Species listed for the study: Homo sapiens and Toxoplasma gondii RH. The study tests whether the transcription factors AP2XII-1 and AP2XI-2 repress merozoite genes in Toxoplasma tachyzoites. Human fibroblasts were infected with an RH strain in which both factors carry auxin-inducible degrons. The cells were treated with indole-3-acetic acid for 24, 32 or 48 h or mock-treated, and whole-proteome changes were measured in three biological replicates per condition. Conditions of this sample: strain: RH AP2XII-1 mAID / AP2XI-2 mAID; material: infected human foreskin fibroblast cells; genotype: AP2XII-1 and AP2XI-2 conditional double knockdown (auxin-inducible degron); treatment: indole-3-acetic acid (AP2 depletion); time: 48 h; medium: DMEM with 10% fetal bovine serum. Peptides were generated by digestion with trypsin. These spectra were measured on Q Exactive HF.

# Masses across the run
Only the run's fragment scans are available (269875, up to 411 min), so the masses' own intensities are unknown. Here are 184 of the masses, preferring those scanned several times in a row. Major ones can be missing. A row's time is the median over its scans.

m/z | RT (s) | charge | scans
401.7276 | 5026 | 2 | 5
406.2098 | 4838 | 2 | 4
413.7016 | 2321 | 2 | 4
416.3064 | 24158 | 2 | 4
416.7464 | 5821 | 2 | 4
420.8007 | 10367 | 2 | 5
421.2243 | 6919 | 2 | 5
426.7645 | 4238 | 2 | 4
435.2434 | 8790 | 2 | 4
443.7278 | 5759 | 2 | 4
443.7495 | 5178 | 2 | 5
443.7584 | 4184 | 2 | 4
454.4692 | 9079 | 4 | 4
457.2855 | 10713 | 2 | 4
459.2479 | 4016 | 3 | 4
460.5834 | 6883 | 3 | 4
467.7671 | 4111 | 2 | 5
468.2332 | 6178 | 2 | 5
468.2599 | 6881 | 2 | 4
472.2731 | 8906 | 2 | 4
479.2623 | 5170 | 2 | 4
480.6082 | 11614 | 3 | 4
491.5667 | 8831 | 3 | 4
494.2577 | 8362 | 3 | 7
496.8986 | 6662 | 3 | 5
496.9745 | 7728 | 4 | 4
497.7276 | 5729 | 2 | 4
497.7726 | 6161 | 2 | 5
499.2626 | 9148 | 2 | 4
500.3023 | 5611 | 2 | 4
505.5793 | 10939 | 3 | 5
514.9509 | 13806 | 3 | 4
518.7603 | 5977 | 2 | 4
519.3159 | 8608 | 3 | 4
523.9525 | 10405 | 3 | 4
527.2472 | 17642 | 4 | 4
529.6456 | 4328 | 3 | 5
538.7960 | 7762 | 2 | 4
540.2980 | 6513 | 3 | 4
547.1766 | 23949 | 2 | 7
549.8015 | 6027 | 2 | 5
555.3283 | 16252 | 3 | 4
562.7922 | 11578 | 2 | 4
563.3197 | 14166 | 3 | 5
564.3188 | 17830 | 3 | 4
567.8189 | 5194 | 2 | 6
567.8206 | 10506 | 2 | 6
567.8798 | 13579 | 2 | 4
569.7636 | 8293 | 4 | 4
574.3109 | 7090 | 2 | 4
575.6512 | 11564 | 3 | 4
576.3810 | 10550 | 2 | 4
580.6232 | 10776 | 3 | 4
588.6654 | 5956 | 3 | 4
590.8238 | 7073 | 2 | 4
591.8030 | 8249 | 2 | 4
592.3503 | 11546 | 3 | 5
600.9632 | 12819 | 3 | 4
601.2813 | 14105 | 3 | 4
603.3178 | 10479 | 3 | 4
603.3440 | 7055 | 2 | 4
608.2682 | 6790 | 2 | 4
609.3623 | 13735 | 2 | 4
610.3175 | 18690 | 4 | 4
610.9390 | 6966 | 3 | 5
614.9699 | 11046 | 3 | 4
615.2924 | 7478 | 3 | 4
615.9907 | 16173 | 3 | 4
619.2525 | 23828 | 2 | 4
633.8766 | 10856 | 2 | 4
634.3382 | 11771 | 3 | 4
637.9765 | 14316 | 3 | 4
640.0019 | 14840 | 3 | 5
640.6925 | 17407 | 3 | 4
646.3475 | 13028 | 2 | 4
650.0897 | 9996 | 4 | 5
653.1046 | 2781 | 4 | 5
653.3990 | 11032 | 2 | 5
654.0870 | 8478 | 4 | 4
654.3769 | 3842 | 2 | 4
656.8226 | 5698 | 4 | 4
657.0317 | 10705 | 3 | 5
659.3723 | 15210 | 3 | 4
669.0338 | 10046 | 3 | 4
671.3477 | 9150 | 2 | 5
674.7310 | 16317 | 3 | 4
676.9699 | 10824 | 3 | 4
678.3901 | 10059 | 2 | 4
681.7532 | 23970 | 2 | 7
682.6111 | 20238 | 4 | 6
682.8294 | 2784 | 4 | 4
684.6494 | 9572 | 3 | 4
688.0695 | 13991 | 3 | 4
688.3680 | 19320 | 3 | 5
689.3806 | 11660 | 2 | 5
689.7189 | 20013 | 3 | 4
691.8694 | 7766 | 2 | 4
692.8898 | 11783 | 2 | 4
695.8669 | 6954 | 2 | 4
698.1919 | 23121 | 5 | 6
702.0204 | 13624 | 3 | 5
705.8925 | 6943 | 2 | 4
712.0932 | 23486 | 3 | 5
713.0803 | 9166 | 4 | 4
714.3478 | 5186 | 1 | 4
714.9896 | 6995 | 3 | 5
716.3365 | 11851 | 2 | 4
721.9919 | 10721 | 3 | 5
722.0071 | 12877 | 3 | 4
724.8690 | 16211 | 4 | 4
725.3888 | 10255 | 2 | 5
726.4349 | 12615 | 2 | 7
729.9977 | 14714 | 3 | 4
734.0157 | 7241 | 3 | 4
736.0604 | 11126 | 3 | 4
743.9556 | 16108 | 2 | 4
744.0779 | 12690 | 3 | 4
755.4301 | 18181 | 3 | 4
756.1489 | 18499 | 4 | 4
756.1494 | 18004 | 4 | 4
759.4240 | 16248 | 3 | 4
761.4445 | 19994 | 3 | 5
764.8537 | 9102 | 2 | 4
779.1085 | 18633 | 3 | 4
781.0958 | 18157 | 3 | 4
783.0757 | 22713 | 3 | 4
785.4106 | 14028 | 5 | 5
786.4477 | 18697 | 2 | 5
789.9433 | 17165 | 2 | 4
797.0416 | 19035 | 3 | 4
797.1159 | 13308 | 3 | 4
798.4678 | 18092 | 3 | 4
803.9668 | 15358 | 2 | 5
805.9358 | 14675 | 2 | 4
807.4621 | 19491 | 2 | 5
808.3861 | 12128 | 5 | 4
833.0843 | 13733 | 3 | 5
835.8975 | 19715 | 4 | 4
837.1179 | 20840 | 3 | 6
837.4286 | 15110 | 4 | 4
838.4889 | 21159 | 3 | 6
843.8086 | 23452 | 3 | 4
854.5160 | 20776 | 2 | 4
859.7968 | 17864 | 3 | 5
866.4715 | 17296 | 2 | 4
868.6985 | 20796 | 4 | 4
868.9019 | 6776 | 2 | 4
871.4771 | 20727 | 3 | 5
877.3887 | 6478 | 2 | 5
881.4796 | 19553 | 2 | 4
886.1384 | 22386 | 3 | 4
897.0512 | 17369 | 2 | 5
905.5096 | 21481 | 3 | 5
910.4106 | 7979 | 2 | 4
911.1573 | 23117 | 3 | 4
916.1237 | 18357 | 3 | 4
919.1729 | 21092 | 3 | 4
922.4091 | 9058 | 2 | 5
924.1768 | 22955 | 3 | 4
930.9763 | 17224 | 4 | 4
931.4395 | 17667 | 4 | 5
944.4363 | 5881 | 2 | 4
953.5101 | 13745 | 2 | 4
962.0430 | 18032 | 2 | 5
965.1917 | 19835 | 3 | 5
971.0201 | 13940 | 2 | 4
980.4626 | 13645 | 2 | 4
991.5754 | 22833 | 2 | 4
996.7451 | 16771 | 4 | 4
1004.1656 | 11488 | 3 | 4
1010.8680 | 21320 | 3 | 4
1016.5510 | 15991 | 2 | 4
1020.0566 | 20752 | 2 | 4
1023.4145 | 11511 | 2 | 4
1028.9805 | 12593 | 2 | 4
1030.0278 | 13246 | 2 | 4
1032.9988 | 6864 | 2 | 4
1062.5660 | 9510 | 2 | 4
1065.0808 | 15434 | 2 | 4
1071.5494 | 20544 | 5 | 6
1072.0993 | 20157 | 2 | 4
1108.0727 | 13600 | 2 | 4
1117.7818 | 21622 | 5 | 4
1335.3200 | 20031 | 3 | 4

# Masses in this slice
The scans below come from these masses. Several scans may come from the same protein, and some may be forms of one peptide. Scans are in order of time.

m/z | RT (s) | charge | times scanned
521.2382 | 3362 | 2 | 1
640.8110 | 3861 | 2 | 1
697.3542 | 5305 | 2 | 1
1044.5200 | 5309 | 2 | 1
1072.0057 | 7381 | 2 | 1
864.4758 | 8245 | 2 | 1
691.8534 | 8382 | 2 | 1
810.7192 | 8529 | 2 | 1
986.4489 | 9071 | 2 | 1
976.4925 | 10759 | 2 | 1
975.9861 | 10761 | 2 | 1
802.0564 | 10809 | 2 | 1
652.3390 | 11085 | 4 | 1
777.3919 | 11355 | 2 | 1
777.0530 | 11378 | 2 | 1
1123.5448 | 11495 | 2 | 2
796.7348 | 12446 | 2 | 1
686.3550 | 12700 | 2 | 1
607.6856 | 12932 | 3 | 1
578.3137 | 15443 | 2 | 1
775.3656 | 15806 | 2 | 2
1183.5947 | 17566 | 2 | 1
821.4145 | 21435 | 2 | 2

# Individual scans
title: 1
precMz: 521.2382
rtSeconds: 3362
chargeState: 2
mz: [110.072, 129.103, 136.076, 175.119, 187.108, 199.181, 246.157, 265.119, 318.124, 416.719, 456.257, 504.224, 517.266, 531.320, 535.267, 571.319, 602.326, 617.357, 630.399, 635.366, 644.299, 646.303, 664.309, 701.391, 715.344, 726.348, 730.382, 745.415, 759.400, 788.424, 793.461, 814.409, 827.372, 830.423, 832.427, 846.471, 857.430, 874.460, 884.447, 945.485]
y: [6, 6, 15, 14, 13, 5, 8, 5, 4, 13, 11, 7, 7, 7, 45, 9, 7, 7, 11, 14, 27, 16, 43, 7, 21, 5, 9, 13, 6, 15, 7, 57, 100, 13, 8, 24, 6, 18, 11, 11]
Interpreted peaks:
- y_1+ +R, 175.119
- y_4+ +SLC(cam), 535.267
- y_5+ +E, 664.309
- y_6+ +Y, 827.372
- y_2-NH3+, 318.124
- y_5-H2O+, 646.303
- a_2+, 187.108
- immonium Y, 136.076
Putative peptide: DVYESLC(cam)R
Conf.: high
Could also be: none in contention

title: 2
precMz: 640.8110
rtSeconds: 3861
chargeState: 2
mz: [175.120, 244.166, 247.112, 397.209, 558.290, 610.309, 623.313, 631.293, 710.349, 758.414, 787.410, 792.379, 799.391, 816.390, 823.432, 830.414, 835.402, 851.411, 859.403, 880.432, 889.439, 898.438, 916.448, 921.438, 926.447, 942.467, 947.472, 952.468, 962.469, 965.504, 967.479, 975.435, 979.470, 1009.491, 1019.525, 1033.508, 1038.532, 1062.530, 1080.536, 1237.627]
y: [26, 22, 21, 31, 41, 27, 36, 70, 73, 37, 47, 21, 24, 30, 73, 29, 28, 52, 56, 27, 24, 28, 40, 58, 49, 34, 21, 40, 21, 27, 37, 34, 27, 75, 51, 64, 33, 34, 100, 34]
Interpreted peaks:
- y_1+ +R, 175.120
- y_5+, 623.313
- y_6+ +S, 710.349
- y_7+ +L, 823.432
- y_8+ +E, 952.468
- y_9+ +G, 1009.491
- y_10+ +A, 1080.536
- y_10-H2O+, 1062.530
Putative peptide: AEAGELSTEAFR
Conf.: high
Could also be: none in contention

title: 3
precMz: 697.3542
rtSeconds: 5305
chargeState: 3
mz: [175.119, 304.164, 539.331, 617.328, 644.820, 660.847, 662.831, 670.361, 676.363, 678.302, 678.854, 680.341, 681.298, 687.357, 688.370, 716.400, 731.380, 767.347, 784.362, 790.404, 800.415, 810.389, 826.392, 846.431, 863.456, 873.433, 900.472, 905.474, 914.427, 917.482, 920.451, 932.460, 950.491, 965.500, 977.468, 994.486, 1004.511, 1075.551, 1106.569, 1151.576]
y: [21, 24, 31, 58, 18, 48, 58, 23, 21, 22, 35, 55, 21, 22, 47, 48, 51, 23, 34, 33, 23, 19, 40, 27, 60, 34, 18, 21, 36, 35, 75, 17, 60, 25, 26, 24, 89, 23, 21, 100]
Interpreted peaks:
- y_7+, 617.328
- y_8+ +V, 716.400
- y_9+ +F, 863.456
- y_10+ +S, 950.491
- b_8+, 784.362
- y_9-NH3+, 846.431
Putative peptide: AVGGQDQQPSGLSFVSTAGPGK at M+2
Conf.: low
Could also be: none in contention

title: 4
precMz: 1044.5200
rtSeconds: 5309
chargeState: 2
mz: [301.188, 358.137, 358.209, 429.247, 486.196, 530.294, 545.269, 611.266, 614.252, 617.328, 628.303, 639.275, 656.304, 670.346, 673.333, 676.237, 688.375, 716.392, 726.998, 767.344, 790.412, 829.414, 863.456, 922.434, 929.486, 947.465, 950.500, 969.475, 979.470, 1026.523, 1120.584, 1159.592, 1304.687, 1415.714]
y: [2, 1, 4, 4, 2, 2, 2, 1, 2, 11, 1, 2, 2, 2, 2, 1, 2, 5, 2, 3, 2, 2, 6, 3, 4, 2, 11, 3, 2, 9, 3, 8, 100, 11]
Interpreted peaks:
- y_3+ +PGK, 301.188
- y_4+ +G, 358.209
- y_5+ +A, 429.247
- y_6+ +T, 530.294
- y_7+ +S, 617.328
- y_8+ +V, 716.392
- y_9+ +F, 863.456
- y_10+ +S, 950.500
- y_14+, 1304.687
- b_7+, 656.304
- y_15-NH3+, 1415.714
- y_17-H2O++, 829.414
- b_7-NH3+, 639.275
- a_7+, 628.303
- internal GGQD, 358.137
Putative peptide: AVGGQDQQPSGLSFVSTAGPGK
Conf.: high
Could also be: none in contention

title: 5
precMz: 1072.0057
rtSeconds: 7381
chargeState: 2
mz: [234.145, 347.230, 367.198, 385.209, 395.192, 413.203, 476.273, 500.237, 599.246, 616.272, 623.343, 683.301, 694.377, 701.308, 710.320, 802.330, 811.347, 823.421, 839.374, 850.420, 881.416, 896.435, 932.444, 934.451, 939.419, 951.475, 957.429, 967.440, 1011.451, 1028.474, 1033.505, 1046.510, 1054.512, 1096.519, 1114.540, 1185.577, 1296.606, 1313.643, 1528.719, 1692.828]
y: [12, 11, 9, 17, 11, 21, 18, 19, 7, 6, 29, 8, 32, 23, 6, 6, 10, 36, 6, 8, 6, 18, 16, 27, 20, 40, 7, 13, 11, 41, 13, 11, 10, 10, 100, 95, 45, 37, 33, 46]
Interpreted peaks: none made
Putative peptide: none found

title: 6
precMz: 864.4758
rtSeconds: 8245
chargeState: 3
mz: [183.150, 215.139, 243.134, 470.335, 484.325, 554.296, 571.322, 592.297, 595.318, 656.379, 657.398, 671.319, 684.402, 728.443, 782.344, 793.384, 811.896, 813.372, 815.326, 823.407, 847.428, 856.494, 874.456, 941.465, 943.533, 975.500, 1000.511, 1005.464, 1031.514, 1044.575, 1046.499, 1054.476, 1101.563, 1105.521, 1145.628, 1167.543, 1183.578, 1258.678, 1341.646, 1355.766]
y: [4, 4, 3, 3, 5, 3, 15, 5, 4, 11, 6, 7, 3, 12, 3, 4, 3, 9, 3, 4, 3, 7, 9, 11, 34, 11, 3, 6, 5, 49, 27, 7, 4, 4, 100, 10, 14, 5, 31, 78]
Interpreted peaks: none made
Putative peptide: not identified

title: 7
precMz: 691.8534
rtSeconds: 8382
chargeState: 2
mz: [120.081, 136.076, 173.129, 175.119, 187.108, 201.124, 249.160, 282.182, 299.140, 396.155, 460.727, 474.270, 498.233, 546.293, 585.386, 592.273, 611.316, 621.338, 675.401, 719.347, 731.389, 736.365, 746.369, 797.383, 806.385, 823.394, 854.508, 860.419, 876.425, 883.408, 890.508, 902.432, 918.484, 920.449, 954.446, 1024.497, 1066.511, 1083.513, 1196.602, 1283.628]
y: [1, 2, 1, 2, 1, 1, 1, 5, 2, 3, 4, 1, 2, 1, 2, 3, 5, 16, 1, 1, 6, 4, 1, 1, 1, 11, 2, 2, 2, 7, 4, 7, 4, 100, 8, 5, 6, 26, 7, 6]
Interpreted peaks:
- y_1+ +R, 175.119
- y_4+ +GLE, 474.270
- y_5+ +F, 621.338
- y_6+ +D, 736.365
- y_7+ +S, 823.394
- y_8+ +P, 920.449
- y_8++, 460.727
- y_9+ +Y, 1083.513
- y_10+ +I, 1196.602
- y_11+ +S, 1283.628
- b_2+ +VS, 187.108
- y_8-H2O+, 902.432
- b_3-H2O+, 282.182
- internal SI-CO, 173.129
- internal SI, 201.124
- immonium F, 120.081
- immonium Y, 136.076
Putative peptide: VSIYPSDFGLER
Conf.: high
Could also be: none in contention

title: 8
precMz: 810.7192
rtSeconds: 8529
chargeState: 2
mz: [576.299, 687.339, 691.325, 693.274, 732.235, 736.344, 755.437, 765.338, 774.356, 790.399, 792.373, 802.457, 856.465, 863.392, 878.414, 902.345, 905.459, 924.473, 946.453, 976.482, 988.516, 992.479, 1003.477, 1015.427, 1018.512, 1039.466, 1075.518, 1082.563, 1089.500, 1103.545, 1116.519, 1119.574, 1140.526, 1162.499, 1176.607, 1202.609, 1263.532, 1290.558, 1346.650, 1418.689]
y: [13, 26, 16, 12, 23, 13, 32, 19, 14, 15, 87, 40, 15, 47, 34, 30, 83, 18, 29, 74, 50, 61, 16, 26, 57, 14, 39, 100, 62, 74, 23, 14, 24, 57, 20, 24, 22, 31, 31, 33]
Interpreted peaks: none made
Putative peptide: not identified

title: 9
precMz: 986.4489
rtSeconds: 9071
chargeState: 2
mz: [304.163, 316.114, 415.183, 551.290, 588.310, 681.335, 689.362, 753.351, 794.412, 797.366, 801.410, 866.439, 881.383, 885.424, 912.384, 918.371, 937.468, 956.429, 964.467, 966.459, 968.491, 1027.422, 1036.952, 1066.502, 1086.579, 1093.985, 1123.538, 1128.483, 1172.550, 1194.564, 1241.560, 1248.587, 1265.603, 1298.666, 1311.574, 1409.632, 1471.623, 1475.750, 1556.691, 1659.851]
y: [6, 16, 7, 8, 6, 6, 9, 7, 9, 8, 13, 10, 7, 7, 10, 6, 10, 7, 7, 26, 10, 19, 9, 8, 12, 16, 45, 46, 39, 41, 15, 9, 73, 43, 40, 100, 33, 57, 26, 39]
Interpreted peaks:
- y_7+, 681.335
- y_8+ +L, 794.412
- y_10+ +GD, 966.459
- y_13+ +TDE, 1311.574
Putative peptide: LIC(cam)IC(cam)TDEGDLGASFSGR at M+1
Conf.: fairly high
Could also be: none in contention

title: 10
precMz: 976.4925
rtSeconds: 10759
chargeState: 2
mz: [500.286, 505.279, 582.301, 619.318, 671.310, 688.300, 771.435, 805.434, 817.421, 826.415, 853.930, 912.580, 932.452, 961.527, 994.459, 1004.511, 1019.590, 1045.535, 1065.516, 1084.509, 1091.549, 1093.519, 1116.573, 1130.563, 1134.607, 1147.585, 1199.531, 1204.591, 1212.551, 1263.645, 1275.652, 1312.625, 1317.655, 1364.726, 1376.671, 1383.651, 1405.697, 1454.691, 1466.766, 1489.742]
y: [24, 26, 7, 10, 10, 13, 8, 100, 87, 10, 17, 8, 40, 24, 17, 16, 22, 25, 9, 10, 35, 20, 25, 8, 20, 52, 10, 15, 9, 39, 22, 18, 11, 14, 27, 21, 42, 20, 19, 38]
Interpreted peaks:
- y_4+, 505.279
- y_5+ +N, 619.318
- y_7+ +PT, 817.421
- y_8+ +D, 932.452
- y_9+ +I, 1045.535
- y_10+ +A, 1116.573
- y_11+ +F, 1263.645
- y_13+ +PE, 1489.742
- b_6-NH3+, 671.310
Putative peptide: LFSNPEFAIDPTNPNFK at M+1
Conf.: high
Could also be: none in contention

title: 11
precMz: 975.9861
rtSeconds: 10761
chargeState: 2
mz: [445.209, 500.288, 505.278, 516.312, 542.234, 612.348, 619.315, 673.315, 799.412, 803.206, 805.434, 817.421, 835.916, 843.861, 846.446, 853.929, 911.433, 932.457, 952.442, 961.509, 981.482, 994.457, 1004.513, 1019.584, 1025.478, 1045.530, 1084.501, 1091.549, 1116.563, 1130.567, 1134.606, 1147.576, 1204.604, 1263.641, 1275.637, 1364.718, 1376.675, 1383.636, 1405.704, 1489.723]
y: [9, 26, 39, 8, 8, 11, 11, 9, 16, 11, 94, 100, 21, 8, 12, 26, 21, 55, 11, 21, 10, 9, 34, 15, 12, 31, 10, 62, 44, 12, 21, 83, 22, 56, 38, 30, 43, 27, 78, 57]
Interpreted peaks:
- y_4+, 505.278
- y_5+ +N, 619.315
- y_7+ +PT, 817.421
- y_8+ +D, 932.457
- y_9+ +I, 1045.530
- y_10+ +A, 1116.563
- y_11+ +F, 1263.641
- y_13+ +PE, 1489.723
- y_7-H2O+, 799.412
- b_4-NH3+, 445.209
- internal PEFAID, 673.315
Putative peptide: LFSNPEFAIDPTNPNFK
Conf.: high
Could also be: none in contention

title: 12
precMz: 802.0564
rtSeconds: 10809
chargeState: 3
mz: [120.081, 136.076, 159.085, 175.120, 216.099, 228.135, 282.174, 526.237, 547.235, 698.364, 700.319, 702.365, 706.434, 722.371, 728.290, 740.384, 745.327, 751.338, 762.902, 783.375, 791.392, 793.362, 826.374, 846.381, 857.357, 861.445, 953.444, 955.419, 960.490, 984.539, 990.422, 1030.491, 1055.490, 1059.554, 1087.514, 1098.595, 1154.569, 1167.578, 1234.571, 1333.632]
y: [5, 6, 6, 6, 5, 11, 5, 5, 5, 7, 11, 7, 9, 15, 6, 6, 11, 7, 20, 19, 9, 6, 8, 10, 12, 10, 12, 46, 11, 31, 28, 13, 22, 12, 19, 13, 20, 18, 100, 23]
Interpreted peaks:
- y_1+ +R, 175.120
- y_9+, 1087.514
- y_10+ +F, 1234.571
- y_11+ +V, 1333.632
- y_13++ +DH, 793.362
- b_2+ +LN, 228.135
- y_17-H2O++, 1030.491
- immonium F, 120.081
- immonium Y, 136.076
Putative peptide: LNVVYTEDHVFSSDYYSPLR
Conf.: fairly high
Could also be: none in contention

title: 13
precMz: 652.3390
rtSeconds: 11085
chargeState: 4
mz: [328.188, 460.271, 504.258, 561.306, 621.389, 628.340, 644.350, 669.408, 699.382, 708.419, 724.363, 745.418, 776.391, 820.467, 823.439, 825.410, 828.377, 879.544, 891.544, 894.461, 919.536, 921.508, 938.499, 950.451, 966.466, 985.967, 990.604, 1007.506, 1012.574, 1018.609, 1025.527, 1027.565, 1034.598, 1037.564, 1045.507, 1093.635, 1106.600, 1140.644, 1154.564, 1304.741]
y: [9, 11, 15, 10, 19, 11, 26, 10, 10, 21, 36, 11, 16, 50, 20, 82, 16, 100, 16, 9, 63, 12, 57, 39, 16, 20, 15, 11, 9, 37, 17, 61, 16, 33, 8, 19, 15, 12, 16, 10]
Interpreted peaks:
- y_5+, 621.389
- y_6+ +S, 708.419
- y_7+ +D, 823.439
- y_8+ +W(ox), 1025.527
- y_9+ +E, 1154.564
- y_13++, 828.377
- y_15++ +PF, 950.451
- y_16++ +A, 985.967
- y_8-H2O+, 1007.506
- y_8-H2O++, 504.258
Putative peptide: APQLLIAPFKEEDEW(ox)DSPHIVR
Conf.: low
Could also be: none in contention

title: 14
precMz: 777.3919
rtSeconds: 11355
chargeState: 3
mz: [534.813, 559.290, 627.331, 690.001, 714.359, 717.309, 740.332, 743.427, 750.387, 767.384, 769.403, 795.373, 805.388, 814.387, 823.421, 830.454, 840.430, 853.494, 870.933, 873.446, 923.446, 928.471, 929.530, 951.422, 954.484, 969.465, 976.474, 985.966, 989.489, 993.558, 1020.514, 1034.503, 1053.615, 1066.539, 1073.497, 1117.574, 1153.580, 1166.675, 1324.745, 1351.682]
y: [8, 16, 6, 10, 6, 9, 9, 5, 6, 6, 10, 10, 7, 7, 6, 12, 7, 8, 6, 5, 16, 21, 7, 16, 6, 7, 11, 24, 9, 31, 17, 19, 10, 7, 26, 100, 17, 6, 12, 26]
Interpreted peaks:
- y_10+, 1020.514
- y_11+ +P, 1117.574
- y_11++, 559.290
- y_13+ +PH, 1351.682
- y_15++ +EF, 814.387
- y_16++ +L, 870.933
- y_17++ +D, 928.471
- y_18++ +D, 985.966
- y_19++ +P, 1034.503
- y_19+++, 690.001
- y_8-NH3+, 805.388
- internal PDDLEF, 717.309
Putative peptide: FIPDDLEFPHPPTSVSSLSDK at M+2
Conf.: fairly high
Could also be: none in contention

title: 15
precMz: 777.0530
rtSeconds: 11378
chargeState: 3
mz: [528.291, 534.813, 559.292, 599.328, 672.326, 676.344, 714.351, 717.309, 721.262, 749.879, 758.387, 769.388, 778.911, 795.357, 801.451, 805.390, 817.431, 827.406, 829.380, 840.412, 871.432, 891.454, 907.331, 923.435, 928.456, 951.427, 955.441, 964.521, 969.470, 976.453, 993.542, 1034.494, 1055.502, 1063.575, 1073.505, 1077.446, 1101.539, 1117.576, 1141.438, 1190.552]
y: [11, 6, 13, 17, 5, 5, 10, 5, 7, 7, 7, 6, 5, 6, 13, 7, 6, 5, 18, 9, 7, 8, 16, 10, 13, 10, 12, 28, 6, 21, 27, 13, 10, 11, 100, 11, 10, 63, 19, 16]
Interpreted peaks:
- y_11+, 1117.576
- y_11++, 559.292
- y_13++ +PH, 676.344
- y_14++ +F, 749.879
- y_17++ +DLE, 928.456
- y_19++ +PD, 1034.494
- y_8-NH3+, 805.390
- internal PDDLEF, 717.309
Putative peptide: FIPDDLEFPHPPTSVSSLSDK at M+1
Conf.: fairly high
Could also be: none in contention

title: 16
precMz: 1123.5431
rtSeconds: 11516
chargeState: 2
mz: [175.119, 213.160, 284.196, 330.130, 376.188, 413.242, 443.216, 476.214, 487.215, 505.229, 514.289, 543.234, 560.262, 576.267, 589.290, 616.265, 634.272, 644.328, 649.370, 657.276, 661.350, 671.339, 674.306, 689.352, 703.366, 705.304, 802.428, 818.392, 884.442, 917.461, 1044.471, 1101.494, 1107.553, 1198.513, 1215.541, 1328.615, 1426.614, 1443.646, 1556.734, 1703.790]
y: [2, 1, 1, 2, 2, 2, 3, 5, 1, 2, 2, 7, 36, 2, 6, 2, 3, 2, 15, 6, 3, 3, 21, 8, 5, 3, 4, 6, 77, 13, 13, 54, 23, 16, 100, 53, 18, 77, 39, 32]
Interpreted peaks: none made
Putative peptide: unknown
A peptide near this m/z would explain some peaks: VLAEEFLDINGC(cam)PINPQC(cam)R (2+), giving y_1+ 175.119, b_2+ 213.160, b_3+ 284.196, b_4+ 413.242, y_4+ 560.262, y_5+ 674.306, b_6+ 689.352, y_7+ 884.442, b_8+ 917.461, y_8+ 1044.471, y_9+ 1101.494, y_10+ 1215.541, y_11+ 1328.615, y_12+ 1443.646, y_13+ 1556.734, y_14+ 1703.790

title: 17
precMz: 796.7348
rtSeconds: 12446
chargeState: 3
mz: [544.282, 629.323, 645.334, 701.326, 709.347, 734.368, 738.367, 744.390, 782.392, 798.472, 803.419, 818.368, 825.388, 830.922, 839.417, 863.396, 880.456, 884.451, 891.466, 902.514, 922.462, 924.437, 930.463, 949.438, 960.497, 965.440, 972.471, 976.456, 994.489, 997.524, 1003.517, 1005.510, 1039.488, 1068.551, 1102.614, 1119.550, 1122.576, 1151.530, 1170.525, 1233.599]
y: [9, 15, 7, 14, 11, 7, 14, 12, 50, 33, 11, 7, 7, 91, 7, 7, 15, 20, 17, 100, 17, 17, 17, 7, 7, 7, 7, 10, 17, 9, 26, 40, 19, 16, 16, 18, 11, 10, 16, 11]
Interpreted peaks: none made
Putative peptide: no reliable match

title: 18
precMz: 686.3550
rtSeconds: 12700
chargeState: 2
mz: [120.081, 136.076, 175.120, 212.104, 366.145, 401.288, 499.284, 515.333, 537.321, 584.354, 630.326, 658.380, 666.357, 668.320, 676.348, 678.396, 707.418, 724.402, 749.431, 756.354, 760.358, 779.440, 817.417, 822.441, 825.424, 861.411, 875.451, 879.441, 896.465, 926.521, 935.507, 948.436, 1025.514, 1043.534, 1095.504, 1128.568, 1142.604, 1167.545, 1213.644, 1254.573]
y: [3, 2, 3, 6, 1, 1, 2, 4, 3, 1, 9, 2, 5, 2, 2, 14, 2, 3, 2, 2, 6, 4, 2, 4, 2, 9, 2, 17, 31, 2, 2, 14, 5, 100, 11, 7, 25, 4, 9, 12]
Interpreted peaks:
- y_1+ +R, 175.120
- y_3+ +LL, 401.288
- y_4+ +N, 515.333
- y_5+ +Y, 678.396
- y_6+ +W(diox), 896.465
- y_7+ +F, 1043.534
- y_8+ +V, 1142.604
- y_9+ +A, 1213.644
- y_6-NH3+, 879.441
- b_3-H2O+, 212.104
- internal FW(diox), 366.145
- immonium F, 120.081
- immonium Y, 136.076
Putative peptide: GTAVFW(diox)YNLLR
Conf.: fairly high
Could also be: none in contention

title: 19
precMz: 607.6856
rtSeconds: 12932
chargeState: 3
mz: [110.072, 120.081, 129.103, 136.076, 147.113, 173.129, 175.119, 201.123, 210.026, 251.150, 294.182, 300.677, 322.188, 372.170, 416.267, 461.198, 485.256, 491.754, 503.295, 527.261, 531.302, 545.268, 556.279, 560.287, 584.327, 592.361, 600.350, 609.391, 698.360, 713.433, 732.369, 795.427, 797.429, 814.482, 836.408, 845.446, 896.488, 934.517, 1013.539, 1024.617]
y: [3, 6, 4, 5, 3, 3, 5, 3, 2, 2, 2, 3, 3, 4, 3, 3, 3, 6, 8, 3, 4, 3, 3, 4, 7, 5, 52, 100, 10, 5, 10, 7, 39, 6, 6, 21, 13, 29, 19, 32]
Interpreted peaks:
- y_1+ +R, 175.119
- y_4+ +ALG, 416.267
- y_5+ +S, 503.295
- y_6+ +P, 600.350
- y_6++, 300.677
- y_7+ +L, 713.433
- y_8+ +T, 814.482
- y_10+ +PL, 1024.617
- b_7+, 698.360
- b_8+ +V, 797.429
- internal AYLH, 485.256
- immonium H, 110.072
- immonium Y, 136.076
Putative peptide: AAAAYLHVPLTLPSALGR
Conf.: fairly high
Could also be: none in contention

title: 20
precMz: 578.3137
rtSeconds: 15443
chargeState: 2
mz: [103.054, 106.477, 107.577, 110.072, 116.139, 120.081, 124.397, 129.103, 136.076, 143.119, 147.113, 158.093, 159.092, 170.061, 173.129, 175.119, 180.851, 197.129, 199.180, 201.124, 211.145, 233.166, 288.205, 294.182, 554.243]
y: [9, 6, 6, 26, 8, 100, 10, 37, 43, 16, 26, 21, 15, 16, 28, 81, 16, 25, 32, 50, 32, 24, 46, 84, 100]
Interpreted peaks: none made
Putative peptide: no confident match

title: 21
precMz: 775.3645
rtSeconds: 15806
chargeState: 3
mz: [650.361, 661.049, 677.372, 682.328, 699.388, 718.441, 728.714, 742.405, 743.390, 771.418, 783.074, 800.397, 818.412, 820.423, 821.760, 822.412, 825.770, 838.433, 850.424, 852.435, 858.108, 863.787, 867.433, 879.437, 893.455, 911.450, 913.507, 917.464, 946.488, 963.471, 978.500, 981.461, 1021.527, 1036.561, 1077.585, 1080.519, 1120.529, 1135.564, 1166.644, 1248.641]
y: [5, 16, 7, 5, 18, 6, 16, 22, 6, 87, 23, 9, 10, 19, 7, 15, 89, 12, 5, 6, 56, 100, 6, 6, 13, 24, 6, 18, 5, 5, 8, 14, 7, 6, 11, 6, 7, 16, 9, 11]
Interpreted peaks: none made
Putative peptide: not identified

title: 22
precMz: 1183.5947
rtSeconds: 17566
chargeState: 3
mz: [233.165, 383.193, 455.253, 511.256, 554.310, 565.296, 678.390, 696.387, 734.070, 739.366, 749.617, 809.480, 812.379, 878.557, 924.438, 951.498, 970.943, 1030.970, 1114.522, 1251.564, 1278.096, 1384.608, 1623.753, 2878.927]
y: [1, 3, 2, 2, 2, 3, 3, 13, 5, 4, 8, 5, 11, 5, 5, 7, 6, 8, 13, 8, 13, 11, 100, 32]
Interpreted peaks: none made
Putative peptide: PSTSSHSRQISGSLGLGAQPSPAAAPSGVQTESRSR
Conf.: very low
Could also be: ISVPSC(cam)YGGIGAPVSRQVPASHDSELMAFMTRK [very low]
The evidence is split between these peptides.

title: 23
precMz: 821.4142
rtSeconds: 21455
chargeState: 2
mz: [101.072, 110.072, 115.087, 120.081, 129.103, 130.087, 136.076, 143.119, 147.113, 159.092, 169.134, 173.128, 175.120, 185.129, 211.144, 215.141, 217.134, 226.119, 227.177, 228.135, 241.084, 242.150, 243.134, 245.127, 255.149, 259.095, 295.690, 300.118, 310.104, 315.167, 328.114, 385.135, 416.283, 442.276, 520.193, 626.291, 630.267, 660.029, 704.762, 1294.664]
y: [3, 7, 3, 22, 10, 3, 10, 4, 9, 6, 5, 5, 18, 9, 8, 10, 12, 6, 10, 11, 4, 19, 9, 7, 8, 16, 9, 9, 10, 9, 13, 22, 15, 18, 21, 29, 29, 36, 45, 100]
Interpreted peaks: none made
Putative peptide: no confident match

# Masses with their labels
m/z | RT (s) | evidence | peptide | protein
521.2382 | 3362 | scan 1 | DVYESLC(cam)R | P4HA2
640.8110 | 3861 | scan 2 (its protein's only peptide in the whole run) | AEAGELSTEAFR | Tub family protein (V4ZL87) (rests on one peptide)
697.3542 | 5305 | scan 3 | AVGGQDQQPSGLSFVSTAGPGK at M+2 (uncertain) | NUC153 domain-containing protein (V4ZM93), if the peptide is right
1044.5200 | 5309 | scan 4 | AVGGQDQQPSGLSFVSTAGPGK | NUC153 domain-containing protein (V4ZM93)
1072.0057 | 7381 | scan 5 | not assigned | -
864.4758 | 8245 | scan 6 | not assigned | -
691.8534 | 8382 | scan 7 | VSIYPSDFGLER | NUC153 domain-containing protein (V4ZM93)
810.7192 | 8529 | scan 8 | not assigned | -
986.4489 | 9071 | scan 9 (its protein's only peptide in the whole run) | LIC(cam)IC(cam)TDEGDLGASFSGR at M+1 | AMP-dependent synthetase/ligase domain-containing protein (V5BCH6) (rests on one peptide)
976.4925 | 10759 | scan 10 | LFSNPEFAIDPTNPNFK at M+1 | NUC153 domain-containing protein (V4ZM93)
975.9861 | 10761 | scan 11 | LFSNPEFAIDPTNPNFK | NUC153 domain-containing protein (V4ZM93)
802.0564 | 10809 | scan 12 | LNVVYTEDHVFSSDYYSPLR | RASA3
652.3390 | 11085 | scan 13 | APQLLIAPFKEEDEW(ox)DSPHIVR (only a guess) | P4HA2, if the peptide is right
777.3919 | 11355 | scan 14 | FIPDDLEFPHPPTSVSSLSDK at M+2 | NUC153 domain-containing protein (V4ZM93)
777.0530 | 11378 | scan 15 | FIPDDLEFPHPPTSVSSLSDK at M+1 | NUC153 domain-containing protein (V4ZM93)
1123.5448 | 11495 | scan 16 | not assigned | -
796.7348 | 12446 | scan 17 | not assigned | -
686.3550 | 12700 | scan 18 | GTAVFW(diox)YNLLR | P4HA2
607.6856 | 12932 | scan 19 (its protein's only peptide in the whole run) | AAAAYLHVPLTLPSALGR | AMP-dependent synthetase/ligase domain-containing protein (V5BCH6) (rests on one peptide)
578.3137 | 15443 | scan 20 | not assigned | -
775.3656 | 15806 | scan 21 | not assigned | -
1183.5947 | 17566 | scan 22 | PSTSSHSRQISGSLGLGAQPSPAAAPSGVQTESRSR (only a guess) | -
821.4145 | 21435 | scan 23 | not assigned | -

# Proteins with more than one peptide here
- Scans 1 and 18: 2 peptides of Prolyl 4-hydroxylase subunit alpha-2 (P4HA2, O15460, Homo sapiens). These scans cover residues 288-295 and 481-491 of its 535 residues. Scan 13 may belong here too.
- Scans 4, 7, 10, 11, 14 and 15: 4 peptides of NUC153 domain-containing protein (BN1205_018380, V4ZM93, Toxoplasma gondii). These scans cover residues 362-373, 536-556, 914-930 and 958-979 of its 999 residues. Scan 3 may belong here too.
- Scans 9 and 19: 2 peptides of AMP-dependent synthetase/ligase domain-containing protein (BN1205_044670, V5BCH6, Toxoplasma gondii). These scans cover residues 142-159 and 702-719 of its 953 residues.